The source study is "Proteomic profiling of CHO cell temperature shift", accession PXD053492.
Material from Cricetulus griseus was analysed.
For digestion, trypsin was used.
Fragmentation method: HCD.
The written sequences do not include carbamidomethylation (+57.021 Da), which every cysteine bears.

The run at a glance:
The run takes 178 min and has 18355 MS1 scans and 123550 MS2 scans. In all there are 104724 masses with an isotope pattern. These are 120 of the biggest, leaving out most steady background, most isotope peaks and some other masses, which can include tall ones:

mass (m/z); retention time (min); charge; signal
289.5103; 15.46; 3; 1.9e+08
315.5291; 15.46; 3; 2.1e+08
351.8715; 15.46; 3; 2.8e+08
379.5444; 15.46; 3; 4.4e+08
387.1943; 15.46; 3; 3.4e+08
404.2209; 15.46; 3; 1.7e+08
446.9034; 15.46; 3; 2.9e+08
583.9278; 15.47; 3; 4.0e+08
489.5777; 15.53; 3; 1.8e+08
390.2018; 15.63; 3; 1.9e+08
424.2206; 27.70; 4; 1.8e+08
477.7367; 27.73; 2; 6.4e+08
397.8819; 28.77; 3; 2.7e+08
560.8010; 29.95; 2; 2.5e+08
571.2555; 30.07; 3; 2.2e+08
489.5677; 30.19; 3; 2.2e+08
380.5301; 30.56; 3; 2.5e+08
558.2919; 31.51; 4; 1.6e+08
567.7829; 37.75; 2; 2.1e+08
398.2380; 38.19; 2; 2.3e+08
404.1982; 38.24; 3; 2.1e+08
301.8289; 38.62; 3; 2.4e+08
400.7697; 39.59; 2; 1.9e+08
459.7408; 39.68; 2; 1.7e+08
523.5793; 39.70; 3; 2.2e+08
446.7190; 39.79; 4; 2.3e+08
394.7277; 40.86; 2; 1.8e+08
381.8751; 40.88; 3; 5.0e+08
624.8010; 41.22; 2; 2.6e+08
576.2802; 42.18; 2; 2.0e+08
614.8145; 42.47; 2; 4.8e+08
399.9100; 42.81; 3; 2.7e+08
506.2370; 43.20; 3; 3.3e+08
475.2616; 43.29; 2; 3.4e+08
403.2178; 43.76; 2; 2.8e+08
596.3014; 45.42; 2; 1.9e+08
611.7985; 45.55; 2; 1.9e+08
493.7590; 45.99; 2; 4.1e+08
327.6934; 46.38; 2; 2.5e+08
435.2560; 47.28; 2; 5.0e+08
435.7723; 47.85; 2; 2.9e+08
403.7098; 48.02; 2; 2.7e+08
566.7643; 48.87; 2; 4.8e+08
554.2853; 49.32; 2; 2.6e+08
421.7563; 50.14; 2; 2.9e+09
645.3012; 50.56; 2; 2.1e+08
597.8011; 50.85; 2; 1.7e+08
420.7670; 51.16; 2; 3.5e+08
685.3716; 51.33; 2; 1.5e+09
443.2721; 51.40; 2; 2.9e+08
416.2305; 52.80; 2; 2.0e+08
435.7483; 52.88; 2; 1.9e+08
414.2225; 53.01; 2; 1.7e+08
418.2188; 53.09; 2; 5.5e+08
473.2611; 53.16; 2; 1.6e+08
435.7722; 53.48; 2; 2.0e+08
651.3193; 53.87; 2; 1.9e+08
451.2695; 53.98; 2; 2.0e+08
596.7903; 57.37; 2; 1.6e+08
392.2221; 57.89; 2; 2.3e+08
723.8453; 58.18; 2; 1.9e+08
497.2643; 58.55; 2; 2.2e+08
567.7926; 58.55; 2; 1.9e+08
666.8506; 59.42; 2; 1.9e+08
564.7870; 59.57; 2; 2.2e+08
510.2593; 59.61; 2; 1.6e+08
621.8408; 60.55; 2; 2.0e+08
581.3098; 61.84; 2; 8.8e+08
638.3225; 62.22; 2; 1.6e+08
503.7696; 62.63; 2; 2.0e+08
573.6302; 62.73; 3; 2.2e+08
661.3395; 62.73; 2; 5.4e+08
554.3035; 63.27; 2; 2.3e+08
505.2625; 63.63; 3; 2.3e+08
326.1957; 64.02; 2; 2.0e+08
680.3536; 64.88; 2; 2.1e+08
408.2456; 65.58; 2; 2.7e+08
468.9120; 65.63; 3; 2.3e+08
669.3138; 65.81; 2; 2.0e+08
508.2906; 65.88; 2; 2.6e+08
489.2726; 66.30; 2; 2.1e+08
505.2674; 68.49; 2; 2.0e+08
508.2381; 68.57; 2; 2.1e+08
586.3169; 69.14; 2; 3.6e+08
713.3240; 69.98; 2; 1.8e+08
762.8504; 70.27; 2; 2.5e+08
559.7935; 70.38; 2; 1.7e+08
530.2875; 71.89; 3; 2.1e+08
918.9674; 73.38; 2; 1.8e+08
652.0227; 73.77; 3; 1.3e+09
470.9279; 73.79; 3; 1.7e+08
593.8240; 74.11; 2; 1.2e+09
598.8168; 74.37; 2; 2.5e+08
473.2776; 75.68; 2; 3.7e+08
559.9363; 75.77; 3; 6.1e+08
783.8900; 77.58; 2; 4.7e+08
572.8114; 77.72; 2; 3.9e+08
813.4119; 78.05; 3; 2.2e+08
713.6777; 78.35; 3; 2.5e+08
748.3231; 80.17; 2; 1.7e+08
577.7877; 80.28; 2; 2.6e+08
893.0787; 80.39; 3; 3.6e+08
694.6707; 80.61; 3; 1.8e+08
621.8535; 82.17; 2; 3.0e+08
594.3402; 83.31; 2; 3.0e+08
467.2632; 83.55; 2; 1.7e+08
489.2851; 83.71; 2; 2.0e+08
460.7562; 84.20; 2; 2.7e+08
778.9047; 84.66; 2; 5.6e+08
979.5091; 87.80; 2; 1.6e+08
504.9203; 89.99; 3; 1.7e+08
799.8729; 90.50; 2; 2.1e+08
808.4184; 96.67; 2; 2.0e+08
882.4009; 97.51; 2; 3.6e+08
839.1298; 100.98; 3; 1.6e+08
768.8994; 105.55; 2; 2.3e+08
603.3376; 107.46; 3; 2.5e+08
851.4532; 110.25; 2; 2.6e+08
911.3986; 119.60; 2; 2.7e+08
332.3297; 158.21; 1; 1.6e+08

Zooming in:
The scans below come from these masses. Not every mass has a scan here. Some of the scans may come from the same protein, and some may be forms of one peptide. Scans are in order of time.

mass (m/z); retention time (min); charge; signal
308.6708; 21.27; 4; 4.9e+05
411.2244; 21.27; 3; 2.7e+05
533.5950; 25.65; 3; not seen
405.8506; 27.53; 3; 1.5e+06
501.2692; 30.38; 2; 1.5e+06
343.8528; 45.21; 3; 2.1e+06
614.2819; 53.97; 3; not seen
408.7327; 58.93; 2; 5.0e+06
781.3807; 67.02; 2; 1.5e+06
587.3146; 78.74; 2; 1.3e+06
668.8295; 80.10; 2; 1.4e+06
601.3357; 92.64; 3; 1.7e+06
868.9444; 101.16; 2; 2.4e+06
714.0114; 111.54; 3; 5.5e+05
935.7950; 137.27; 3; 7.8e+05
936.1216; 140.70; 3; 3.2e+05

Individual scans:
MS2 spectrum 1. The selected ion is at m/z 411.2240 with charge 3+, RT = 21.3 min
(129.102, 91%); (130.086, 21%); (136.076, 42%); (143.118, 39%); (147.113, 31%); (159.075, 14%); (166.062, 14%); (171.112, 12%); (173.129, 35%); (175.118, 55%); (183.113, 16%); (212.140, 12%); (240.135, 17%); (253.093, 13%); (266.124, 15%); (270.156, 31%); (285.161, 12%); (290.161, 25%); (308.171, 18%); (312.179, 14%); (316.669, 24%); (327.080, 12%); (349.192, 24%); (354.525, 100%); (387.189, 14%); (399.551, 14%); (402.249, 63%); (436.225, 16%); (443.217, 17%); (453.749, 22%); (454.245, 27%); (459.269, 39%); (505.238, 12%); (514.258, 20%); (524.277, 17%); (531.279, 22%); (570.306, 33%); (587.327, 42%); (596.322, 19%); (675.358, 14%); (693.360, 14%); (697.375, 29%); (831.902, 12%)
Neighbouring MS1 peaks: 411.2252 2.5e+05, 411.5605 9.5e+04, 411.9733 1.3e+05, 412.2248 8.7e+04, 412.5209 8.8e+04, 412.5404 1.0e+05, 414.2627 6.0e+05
Candidates:
- GLHQVTGHGGLR	99%
Fragment matches: a2 143.118 | b2 171.112 | y1 175.118 | y5(2+) 270.156 | b3-H2O 290.161 | b3 308.171 | y7(2+) 349.192 | y10(3+) 354.525 | y4 402.249 | b4 436.225 | y9-H2O(2+) 453.749 | y9-NH3(2+) 454.245 | y10(2+) 531.279 | y6 596.322 | b7-H2O 675.358 | b7 693.360 | y7 697.375

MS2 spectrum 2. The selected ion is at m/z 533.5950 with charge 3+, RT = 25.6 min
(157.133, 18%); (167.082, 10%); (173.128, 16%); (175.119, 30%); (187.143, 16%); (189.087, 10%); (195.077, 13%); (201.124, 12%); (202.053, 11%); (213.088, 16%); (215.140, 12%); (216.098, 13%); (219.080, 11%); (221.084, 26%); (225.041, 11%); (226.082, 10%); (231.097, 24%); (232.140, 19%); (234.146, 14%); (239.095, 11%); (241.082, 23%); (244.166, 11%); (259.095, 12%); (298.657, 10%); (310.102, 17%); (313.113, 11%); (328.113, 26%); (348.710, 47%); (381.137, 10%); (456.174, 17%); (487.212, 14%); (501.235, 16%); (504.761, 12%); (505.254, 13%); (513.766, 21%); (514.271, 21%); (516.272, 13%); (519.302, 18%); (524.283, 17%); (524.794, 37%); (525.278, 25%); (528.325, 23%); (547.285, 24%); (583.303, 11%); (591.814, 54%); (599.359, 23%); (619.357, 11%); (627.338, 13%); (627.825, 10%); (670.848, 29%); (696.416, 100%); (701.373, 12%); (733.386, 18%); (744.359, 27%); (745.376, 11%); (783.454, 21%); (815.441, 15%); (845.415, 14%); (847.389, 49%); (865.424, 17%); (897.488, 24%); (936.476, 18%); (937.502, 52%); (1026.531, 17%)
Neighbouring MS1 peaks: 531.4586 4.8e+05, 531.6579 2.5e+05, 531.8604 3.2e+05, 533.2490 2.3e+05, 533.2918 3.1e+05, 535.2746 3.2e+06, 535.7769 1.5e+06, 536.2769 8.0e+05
Candidates:
- EESAGVENSPAGARPK	99%
Fragment matches: internal SAG 216.098 | a2 231.097 | b2-H2O 241.082 | y2 244.166 | b2 259.095 | b3-H2O 328.113 | y7(2+) 348.710 | b5-H2O 456.174 | y10-H2O(2+) 504.761 | y10-NH3(2+) 505.254 | y10(2+) 513.766 | y10(2+) iso1 514.271 | y5 528.325 | y12-NH3(2+) 583.303 | y12(2+) 591.814 | y6 599.359 | y13(2+) 627.338 | y14(2+) 670.848 | y7 696.416 | y8 783.454 | y9 897.488 | y10 1026.531

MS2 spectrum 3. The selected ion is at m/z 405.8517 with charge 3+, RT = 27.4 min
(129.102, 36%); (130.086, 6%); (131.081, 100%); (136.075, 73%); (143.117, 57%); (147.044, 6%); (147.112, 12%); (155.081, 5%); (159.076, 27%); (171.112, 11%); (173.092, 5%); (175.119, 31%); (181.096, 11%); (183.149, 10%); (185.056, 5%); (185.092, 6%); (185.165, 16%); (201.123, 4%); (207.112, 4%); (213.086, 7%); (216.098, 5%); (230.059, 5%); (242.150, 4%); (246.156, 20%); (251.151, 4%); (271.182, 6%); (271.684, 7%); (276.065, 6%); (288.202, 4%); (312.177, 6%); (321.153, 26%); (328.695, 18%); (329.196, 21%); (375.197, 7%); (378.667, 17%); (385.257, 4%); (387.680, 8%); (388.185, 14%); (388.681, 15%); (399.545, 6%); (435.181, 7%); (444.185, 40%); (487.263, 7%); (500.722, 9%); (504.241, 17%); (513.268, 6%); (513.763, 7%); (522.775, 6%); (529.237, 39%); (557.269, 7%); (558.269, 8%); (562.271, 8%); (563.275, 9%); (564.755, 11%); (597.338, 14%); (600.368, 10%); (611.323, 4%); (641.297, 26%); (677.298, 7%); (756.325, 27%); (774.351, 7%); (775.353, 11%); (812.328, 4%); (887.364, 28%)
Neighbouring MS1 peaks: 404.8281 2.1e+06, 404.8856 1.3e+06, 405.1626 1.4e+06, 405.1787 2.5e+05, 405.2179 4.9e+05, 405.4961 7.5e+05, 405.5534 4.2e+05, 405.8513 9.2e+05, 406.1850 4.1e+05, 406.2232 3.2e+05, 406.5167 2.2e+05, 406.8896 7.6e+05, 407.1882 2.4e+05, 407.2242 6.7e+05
Candidates:
- SAGIMDHEEAR	99%
Fragment matches: a2 131.081 | internal GI-CO 143.117 | b2 159.076 | internal GI 171.112 | y1 175.119 | b3 216.098 | internal AGI 242.150 | y2 246.156 | y5(2+) 321.153 | y3 375.197 | y6(2+) 378.667 | y7-H2O(2+) 435.181 | y7(2+) 444.185 | y8(2+) 500.722 | y4 504.241 | y9(2+) 529.237 | y10(2+) 564.755 | y5 641.297 | y6 756.325 | y7 887.364

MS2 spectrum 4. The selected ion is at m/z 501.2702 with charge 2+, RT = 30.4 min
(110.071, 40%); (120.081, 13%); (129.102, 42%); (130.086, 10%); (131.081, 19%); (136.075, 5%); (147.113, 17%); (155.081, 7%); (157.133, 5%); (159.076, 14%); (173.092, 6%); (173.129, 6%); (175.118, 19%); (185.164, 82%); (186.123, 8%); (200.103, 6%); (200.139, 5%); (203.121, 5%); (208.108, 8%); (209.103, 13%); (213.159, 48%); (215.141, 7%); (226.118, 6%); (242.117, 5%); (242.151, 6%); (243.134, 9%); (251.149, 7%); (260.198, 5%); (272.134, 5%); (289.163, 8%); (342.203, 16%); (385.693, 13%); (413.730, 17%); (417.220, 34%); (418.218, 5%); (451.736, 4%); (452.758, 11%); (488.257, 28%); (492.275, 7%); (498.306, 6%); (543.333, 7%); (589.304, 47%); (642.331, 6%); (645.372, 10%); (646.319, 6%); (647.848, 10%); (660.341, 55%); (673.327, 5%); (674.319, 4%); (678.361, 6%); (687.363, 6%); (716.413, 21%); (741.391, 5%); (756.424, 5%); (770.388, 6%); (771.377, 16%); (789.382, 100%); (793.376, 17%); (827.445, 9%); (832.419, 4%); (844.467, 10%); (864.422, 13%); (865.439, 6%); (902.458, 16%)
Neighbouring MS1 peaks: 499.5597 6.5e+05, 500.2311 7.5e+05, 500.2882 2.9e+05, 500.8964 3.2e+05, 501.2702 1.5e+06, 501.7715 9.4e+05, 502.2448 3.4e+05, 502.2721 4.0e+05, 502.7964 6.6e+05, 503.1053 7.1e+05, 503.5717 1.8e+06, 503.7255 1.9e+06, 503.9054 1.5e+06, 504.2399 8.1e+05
Candidates:
- VLEATAGAGGR	99%
Fragment matches: internal AT-H2O 155.081 | internal AT 173.092 | y1 175.118 | a2 185.164 | internal AGA 200.103 | b2 213.159 | internal LE-CO 215.141 | internal LE 243.134 | y3-NH3 272.134 | y3 289.163 | b3 342.203 | y5 417.220 | y10(2+) 451.736 | y6 488.257 | y7 589.304 | y8-H2O 642.331 | y8 660.341 | y9-H2O 771.377 | y9 789.382 | y10 902.458

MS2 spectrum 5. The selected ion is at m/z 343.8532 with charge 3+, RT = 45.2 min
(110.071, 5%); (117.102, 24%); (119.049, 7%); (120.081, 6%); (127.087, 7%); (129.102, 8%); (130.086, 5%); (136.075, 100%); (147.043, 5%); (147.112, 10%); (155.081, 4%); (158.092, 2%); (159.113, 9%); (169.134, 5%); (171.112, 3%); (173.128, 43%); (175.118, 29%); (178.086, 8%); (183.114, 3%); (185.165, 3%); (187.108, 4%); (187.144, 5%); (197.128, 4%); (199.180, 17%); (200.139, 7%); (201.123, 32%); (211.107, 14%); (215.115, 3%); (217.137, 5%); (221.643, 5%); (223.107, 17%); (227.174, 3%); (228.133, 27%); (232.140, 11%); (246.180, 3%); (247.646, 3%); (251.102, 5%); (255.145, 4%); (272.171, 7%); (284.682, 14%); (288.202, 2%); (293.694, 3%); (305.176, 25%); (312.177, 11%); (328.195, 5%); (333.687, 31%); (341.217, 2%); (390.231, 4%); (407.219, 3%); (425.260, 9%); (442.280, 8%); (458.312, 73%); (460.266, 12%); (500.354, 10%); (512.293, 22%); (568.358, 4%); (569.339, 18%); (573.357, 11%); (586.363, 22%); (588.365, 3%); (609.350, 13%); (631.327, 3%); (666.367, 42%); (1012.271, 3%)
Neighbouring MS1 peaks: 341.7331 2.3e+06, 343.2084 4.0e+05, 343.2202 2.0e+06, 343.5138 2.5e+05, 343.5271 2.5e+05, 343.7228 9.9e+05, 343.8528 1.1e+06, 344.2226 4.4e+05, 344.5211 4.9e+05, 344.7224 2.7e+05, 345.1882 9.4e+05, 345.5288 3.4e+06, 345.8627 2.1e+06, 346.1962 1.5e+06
Candidates:
- YSLGPSLHR	99%
Fragment matches: imm. H 110.071 | imm. Y 136.075 | y1-NH3 158.092 | y1 175.118 | a2 223.107 | y4-H2O(2+) 247.646 | b2 251.102 | y5(2+) 305.176 | y2 312.177 | y6(2+) 333.687 | y7(2+) 390.231 | y3 425.260 | y4 512.293 | y5 609.350 | y6 666.367

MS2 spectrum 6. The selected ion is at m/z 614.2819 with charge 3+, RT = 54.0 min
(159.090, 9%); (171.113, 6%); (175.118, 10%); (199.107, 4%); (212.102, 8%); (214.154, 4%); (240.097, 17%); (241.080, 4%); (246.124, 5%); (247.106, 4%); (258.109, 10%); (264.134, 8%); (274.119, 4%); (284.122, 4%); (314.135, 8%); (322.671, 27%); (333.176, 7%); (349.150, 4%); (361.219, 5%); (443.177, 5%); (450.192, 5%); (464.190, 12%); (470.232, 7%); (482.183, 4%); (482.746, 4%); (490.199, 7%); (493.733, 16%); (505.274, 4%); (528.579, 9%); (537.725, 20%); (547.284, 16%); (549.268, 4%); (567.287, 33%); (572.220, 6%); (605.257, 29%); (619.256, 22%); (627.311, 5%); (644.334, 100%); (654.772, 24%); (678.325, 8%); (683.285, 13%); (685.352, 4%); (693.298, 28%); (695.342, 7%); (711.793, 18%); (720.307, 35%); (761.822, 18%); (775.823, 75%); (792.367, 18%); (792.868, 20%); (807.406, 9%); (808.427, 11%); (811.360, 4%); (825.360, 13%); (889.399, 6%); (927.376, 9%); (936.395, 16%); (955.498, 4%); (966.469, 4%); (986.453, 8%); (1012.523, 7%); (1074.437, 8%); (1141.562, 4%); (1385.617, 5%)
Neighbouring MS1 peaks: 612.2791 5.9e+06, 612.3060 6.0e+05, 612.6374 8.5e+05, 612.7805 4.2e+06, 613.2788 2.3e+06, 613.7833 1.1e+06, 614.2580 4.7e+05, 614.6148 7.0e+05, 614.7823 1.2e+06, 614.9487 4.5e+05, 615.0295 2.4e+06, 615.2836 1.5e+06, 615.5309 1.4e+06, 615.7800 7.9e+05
Candidates:
- EQPTDEEGFLQPHGEK	99%
Fragment matches: b2-H2O 240.097 | b2-NH3 241.080 | b2 258.109 | y3 333.176 | y4 470.232 | y14(3+) 528.579 | y5-H2O 549.268 | y5 567.287 | y6-NH3 678.325 | y6 695.342 | y14(2+) 792.367 | y14(2+) iso1 792.868 | y7 808.427 | y8 955.498 | y9 1012.523 | y10 1141.562 | y12 1385.617
Apparently also in the isolation window: TRENECHFYAGGQVYPGEVSR, charge 4, m/z 614.78; its peaks: y1 175.118 | y3 361.219 | y5 547.284 | y6 644.334 | b7 927.376 | b8 1074.437

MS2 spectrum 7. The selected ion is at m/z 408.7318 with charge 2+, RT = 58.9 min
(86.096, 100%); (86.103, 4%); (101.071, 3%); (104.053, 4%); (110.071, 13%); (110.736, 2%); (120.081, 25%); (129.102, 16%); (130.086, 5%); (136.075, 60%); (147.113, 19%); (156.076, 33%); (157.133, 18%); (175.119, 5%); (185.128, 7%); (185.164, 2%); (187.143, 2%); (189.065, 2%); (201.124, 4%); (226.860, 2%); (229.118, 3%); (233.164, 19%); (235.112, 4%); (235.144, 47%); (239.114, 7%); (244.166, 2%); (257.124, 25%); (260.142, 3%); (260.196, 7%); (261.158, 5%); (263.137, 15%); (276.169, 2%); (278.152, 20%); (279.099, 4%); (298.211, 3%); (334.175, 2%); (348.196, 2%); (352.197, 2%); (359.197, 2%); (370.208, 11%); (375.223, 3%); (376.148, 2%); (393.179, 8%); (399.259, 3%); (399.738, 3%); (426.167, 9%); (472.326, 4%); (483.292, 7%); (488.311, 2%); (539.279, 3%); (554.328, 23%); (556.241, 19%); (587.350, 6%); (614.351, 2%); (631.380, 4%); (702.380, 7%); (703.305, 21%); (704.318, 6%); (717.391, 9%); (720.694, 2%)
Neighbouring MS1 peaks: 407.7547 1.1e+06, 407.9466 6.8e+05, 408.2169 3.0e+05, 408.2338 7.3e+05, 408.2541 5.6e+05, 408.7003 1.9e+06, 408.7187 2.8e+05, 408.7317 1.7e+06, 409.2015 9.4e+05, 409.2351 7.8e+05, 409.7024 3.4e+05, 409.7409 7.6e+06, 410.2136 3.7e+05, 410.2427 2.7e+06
Candidates:
- VYAILTH	99%
Fragment matches: imm. L/I 86.096 | imm. H 110.071 | imm. Y 136.075 | y1 156.076 | internal AI-CO 157.133 | internal AI 185.128 | a2 235.144 | y2-H2O 239.114 | y2 257.124 | b2 263.137 | internal AIL 298.211 | b3 334.175 | y3-H2O 352.197 | y6(2+) 359.197 | y3 370.208 | internal AILT 399.259 | y4 483.292 | y5 554.328 | y6 717.391

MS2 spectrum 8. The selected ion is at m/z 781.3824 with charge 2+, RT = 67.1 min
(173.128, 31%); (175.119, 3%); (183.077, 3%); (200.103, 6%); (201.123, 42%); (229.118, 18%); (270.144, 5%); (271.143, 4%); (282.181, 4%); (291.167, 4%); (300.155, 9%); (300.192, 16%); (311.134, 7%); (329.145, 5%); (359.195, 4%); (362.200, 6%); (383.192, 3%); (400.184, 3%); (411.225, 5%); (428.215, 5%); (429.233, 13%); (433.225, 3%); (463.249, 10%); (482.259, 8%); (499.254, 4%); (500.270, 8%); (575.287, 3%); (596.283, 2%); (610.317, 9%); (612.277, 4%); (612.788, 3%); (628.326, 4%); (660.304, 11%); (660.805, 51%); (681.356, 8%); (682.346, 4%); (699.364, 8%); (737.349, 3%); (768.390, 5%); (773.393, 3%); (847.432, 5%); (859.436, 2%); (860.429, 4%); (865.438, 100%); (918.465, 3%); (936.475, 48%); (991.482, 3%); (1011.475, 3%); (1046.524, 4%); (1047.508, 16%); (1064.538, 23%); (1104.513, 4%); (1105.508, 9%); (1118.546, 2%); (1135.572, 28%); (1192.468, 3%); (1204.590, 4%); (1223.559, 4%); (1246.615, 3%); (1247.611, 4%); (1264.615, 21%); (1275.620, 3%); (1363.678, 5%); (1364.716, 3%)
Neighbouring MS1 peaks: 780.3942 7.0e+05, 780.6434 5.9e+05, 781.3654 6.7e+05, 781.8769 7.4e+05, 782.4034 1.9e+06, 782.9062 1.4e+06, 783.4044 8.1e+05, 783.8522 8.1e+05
Candidates:
- STVAVNMSDLGSQPR	60%
- AAEGVSAADMAKRER	5%
Another sequence also explains some of the peaks.
Fragment matches, assuming the first: y1 175.119 | b3-H2O 270.144 | b4 359.195 | y8 859.436 | y10 1104.513

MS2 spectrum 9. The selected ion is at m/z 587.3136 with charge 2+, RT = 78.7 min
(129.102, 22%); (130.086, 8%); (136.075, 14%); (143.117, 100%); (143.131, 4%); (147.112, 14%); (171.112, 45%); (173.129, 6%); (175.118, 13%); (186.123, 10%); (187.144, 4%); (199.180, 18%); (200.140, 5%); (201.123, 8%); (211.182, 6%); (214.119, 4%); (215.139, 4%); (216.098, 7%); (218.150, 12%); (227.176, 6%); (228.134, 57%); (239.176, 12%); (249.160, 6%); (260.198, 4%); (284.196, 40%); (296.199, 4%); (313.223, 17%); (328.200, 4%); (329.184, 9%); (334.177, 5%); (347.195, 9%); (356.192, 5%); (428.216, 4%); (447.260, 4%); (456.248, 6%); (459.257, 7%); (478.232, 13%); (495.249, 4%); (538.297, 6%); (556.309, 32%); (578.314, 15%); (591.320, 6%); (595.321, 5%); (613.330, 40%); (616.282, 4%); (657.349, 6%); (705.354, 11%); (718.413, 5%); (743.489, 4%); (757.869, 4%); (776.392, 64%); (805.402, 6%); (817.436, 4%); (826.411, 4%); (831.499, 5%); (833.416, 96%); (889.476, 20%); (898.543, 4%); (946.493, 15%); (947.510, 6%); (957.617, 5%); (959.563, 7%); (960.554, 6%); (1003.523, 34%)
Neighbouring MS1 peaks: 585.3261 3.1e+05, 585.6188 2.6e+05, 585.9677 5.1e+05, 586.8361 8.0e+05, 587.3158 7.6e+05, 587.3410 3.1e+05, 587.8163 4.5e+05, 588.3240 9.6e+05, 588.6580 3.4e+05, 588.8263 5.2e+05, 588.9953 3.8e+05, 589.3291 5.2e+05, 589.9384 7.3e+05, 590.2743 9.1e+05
Candidates:
- GLGLGANLMEAK	99%
Fragment matches: y1-H2O 129.102 | y1-NH3 130.086 | a2 143.117 | y1 147.112 | b2 171.112 | a3 200.140 | y2-NH3 201.123 | y2 218.150 | b3 228.134 | internal LGL 284.196 | y3-H2O 329.184 | y3 347.195 | internal LGAN 356.192 | y4 478.232 | precursor-H2O(2+) 578.314 | y5 591.320 | y6 705.354 | y7 776.392 | y8 833.416 | y9 946.493 | y10 1003.523

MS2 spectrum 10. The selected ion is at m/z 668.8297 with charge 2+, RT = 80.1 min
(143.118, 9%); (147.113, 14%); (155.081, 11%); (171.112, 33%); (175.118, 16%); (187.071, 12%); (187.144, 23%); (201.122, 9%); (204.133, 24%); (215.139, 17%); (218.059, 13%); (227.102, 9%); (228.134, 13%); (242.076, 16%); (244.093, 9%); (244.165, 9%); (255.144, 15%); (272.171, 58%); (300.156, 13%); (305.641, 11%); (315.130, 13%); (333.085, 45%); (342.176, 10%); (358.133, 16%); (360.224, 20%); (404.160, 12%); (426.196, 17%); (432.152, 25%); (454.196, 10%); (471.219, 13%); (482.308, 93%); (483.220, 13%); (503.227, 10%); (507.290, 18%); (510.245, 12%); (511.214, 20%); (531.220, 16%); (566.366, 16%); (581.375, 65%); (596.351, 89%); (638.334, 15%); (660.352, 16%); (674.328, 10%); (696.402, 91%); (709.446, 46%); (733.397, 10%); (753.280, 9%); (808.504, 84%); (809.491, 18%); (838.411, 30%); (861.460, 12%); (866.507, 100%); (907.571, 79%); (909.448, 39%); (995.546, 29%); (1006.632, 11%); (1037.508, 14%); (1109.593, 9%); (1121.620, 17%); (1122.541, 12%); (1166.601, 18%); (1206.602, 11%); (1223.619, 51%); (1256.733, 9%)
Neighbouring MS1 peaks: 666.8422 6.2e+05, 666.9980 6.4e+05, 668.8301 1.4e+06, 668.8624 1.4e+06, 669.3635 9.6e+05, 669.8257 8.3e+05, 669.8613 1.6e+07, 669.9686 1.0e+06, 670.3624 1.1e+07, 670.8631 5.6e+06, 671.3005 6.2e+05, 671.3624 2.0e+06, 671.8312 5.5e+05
Candidates:
- IGEQAEAMFGVGK	90%
Fragment matches: a2 143.118 | y1 147.113 | b2 171.112 | y2 204.133 | b3 300.156 | y4 360.224 | y5 507.290 | y10-H2O(2+) 510.245 | y6 638.334 | y8 838.411 | y9 909.448 | y10 1037.508
Apparently also in the isolation window: IGGNEGIDVPIPR, charge 2, m/z 668.87; its peaks: y1 175.118 | b3 228.134 | y2 272.171 | b4 342.176 | b5 471.219 | y4 482.308 | y5 581.375 | y6 696.402 | y7 809.491 | y8 866.507 | y9 995.546 | y10 1109.593

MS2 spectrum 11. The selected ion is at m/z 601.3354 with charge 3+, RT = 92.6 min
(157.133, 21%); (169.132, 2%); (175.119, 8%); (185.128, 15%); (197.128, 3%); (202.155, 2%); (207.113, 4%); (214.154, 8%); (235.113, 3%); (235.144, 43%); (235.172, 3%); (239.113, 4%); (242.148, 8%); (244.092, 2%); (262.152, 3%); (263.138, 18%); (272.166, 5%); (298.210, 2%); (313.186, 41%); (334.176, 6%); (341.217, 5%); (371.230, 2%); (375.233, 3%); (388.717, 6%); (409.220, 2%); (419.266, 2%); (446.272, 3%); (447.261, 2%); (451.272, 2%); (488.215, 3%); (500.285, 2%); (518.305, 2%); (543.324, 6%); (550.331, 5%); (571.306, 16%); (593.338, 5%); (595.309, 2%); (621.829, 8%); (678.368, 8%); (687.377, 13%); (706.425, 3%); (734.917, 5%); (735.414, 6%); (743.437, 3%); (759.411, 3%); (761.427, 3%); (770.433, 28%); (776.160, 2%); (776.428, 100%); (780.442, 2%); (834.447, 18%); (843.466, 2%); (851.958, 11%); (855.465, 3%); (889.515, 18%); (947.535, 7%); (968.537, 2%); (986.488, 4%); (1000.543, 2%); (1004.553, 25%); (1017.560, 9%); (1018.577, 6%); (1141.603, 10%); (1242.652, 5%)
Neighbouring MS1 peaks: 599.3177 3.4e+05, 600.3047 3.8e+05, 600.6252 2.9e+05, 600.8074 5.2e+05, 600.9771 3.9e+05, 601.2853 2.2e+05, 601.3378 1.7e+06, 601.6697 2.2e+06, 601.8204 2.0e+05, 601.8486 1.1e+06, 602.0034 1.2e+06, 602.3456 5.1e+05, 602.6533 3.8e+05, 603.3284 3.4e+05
Relative to scan 7, this peptide measures about 985.54 Da heavier. Recurring here: scan 7's b2 and b3. Moved by the same mass, divided by the ion's charge: scan 7's y1 to 1141.603 (y11 here), y2 to 1242.652 (y12 here), y6(2+) to 851.958 (y16(2+) here).
Candidates:
- VYAILTHGIFSGPAISR	99%
Fragment matches: y1 175.119 | a2 235.144 | internal TH 239.113 | y2 262.152 | b2 263.138 | y5(2+) 272.166 | internal AIL 298.210 | b3 334.176 | y3 375.233 | y8-NH3(2+) 409.220 | a4 419.266 | y4 446.272 | b4 447.261 | y5 543.324 | y11(2+) 571.306 | y12(2+) 621.829 | y13(2+) 678.368 | y7 687.377 | y14(2+) 734.917 | y14(2+) iso1 735.414 | y15-H2O(2+) 761.427 | y15(2+) 770.433 | b7-H2O 780.442 | y8 834.447 | y16-NH3(2+) 843.466 | y16(2+) 851.958 | b8 855.465 | y9 947.535 | b9 968.537 | y10 1004.553 | y11 1141.603 | y12 1242.652
Apparently also in the isolation window: ALQIPEVYLR, charge 2, m/z 601.35; its peaks: b2 185.128 | b3 313.186 | y4 550.331 | y6 776.428 | y7 889.515

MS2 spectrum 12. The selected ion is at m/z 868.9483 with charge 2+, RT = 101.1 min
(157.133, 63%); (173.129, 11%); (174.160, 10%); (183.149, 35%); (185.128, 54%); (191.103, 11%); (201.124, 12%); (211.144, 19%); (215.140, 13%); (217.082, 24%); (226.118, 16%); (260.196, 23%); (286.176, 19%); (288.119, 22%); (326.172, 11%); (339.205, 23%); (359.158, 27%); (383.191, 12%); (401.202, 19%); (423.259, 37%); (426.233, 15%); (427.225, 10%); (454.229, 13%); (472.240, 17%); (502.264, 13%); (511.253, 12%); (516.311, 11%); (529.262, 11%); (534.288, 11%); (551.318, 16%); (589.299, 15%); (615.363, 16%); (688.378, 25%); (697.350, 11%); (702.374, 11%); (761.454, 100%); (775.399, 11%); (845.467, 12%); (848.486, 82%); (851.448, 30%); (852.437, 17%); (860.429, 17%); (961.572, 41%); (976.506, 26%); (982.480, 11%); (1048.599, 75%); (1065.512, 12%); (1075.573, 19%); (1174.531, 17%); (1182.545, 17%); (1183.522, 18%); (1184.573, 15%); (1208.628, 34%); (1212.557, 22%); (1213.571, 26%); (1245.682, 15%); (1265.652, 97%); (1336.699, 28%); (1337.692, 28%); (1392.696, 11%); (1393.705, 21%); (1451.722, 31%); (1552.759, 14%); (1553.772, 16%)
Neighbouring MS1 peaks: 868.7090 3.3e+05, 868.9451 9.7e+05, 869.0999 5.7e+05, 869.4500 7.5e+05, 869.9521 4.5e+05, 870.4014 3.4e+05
Candidates:
- ALTDAGCSLSPLQYIK	99%
Fragment matches: a2 157.133 | internal PL-CO 183.149 | b2 185.128 | internal PL 211.144 | internal LT 215.140 | internal TD 217.082 | y2 260.196 | b3 286.176 | internal TDA 288.119 | b4-H2O 383.191 | b4 401.202 | y3 423.259 | internal SPLQ 426.233 | b5-H2O 454.229 | b5 472.240 | internal PLQY 502.264 | b6-H2O 511.253 | b6 529.262 | y4-NH3 534.288 | y4 551.318 | y6 761.454 | y7 848.486 | precursor-NH3(2+) 860.429 | y8 961.572 | y9 1048.599 | y10 1208.628 | y11 1265.652 | y12 1336.699 | y12 iso1 1337.692 | y13 1451.722 | y14 1552.759 | y14 iso1 1553.772
Apparently also in the isolation window: SLYEGLVMTEVQIQK, charge 2, m/z 869.46; its peaks: b2 201.124 | y4 516.311 | y7 845.467 | y8 976.506 | y9 1075.573 | y11 1245.682

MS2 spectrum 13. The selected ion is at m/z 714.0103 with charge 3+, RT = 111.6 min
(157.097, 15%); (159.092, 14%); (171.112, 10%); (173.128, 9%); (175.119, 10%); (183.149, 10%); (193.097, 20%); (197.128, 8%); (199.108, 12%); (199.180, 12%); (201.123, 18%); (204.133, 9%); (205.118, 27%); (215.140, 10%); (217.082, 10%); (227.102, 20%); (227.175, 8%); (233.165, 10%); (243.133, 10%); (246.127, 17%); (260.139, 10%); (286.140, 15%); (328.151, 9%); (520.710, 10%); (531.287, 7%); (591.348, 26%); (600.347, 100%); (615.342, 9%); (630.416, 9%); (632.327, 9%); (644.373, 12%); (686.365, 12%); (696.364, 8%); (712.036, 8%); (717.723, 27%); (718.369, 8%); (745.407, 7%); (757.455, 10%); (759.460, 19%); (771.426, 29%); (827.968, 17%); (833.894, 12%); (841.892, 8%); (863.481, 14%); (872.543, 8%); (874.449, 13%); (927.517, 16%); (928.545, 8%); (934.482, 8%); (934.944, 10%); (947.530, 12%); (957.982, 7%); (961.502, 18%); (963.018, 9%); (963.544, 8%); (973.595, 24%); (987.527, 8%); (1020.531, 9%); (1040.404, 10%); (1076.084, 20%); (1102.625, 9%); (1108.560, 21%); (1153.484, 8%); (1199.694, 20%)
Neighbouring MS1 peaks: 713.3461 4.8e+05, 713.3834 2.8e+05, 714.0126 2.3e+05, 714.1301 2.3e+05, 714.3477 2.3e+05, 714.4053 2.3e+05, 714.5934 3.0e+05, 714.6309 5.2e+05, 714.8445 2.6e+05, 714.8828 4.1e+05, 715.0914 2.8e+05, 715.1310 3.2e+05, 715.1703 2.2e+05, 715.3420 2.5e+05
Candidates:
- CIDDGHVDQLLEIIQDEK	80%
Fragment matches: a2 246.127 | b9(2+) 520.710 | y5 632.327 | y6 745.407 | y7 874.449 | y8 987.527 | b9 1040.404 | b10 1153.484

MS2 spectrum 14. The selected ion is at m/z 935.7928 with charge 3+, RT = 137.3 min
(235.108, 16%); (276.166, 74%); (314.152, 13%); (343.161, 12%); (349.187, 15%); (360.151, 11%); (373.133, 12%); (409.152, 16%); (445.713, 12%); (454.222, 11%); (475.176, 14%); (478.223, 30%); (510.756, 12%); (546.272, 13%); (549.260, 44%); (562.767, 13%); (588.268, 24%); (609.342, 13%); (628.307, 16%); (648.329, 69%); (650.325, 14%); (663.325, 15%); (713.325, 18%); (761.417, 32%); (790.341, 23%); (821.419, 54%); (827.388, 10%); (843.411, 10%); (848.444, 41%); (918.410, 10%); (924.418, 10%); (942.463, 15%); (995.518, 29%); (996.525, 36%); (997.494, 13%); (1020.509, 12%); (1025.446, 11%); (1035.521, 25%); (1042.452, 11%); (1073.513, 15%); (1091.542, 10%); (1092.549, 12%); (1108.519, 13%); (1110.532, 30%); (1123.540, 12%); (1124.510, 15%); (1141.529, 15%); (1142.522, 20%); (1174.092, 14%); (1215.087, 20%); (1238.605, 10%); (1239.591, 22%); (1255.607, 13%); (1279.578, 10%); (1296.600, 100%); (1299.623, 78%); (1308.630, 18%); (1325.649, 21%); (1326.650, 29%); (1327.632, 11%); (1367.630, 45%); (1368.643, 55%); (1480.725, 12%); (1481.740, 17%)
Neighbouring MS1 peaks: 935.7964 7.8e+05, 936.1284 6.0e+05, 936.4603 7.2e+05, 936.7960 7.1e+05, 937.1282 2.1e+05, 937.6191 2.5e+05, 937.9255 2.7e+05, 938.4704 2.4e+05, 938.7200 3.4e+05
Candidates:
- FSPYAFNGGTVLAIAGEDFSIVASDTR	99%
Fragment matches: b2 235.108 | y2 276.166 | b3-H2O 314.152 | internal AGED 373.133 | y4 478.223 | y5 549.260 | y6 648.329 | b6 713.325 | y7 761.417 | y8 848.444 | y9 995.518 | b10-NH3 1025.446 | b10 1042.452 | y10 1110.532 | b11-NH3 1124.510 | b11 1141.529 | y11 1239.591 | y12-NH3 1279.578 | y12 1296.600 | b13-NH3 1308.630 | b13 1325.649 | b13 iso1 1326.650 | y13 1367.630 | y13 iso1 1368.643 | y14 1480.725 | y14 iso1 1481.740

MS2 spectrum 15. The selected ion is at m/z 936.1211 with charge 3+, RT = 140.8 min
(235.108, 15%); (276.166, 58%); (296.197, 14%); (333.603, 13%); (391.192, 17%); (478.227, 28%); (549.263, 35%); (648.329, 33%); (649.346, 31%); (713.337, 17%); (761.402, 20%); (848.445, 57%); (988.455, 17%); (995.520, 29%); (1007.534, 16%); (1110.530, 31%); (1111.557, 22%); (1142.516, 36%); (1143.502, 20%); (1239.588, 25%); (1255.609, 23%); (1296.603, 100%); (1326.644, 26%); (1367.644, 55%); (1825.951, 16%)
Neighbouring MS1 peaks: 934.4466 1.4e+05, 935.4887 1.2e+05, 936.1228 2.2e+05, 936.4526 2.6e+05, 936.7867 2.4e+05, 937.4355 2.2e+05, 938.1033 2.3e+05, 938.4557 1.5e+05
Compared with scan 14, this peptide measures about 0.98 Da heavier. Shared peaks include scan 14's y6, y7, y8, y9, y10, y11, y12 and y13. Moved by the same mass: that scan's b11 to 1142.516, b13 to 1326.644.
Candidates:
- FSPYAFN[Deamidated]GGTVLAIAGEDFSIVASDTR	85%
Fragment matches: b2 235.108 | y2 276.166 | y3 391.192 | y4 478.227 | y5 549.263 | y6 648.329 | b6 713.337 | y7 761.402 | y8 848.445 | y9 995.520 | y10 1110.530 | b11 1142.516 | y11 1239.588 | b12 1255.609 | y12 1296.603 | b13 1326.644 | y13 1367.644

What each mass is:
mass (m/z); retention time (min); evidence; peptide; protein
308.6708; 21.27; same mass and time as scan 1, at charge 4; GLHQVTGHGGLR; Ndufa12
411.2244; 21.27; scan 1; GLHQVTGHGGLR; Ndufa12
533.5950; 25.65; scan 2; EESAGVENSPAGARPK; Sec1 family domain-containing protein 1 (A0A061I230)
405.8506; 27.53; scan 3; SAGIMDHEEAR; Small ribosomal subunit protein uS8 (G3IKE2)
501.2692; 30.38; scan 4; VLEATAGAGGR; Paox
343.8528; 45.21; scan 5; YSLGPSLHR; Inositol 1,4,5-trisphosphate receptor (A0A8C2LFY5)
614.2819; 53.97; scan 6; EQPTDEEGFLQPHGEK; Inositol 1,4,5-trisphosphate receptor (A0A8C2LFY5)
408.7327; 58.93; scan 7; VYAILTH; Prps1
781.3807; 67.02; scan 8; STVAVNMSDLGSQPR (uncertain); Inositol 1,4,5-trisphosphate receptor (A0A8C2LFY5), if the peptide is right
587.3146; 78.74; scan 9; GLGLGANLMEAK; Gpkow
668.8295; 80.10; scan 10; IGEQAEAMFGVGK; Inositol 1,4,5-trisphosphate receptor (A0A8C2LFY5)
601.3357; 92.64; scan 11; VYAILTHGIFSGPAISR; Prps1
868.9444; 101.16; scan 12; ALTDAGCSLSPLQYIK; Sec1 family domain-containing protein 1 (A0A061I230)
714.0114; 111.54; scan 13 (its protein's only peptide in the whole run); CIDDGHVDQLLEIIQDEK (uncertain); Glmn, if the peptide is right (rests on one peptide)
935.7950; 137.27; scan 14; FSPYAFNGGTVLAIAGEDFSIVASDTR; Psmb1
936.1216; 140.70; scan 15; FSPYAFN[Deamidated]GGTVLAIAGEDFSIVASDTR; Psmb1

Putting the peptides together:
- Scans 2 and 12: 2 peptides of Sec1 family domain-containing protein 1 (H671_5g15095, A0A061I230). These scans cover residues 292-307 and 476-491 of its 681 residues.
- Scans 5, 6 and 10: 3 peptides of Inositol 1,4,5-trisphosphate receptor (A0A8C2LFY5). These scans cover residues 1030-1042, 1151-1166 and 1843-1851 of its 2672 residues. Scan 8 may belong here too.
- Scans 7 and 11: 2 peptides of Ribose-phosphate pyrophosphokinase 1 (Prps1, A0A3L7H1I9). These scans cover residues 244-260 of its 318 residues.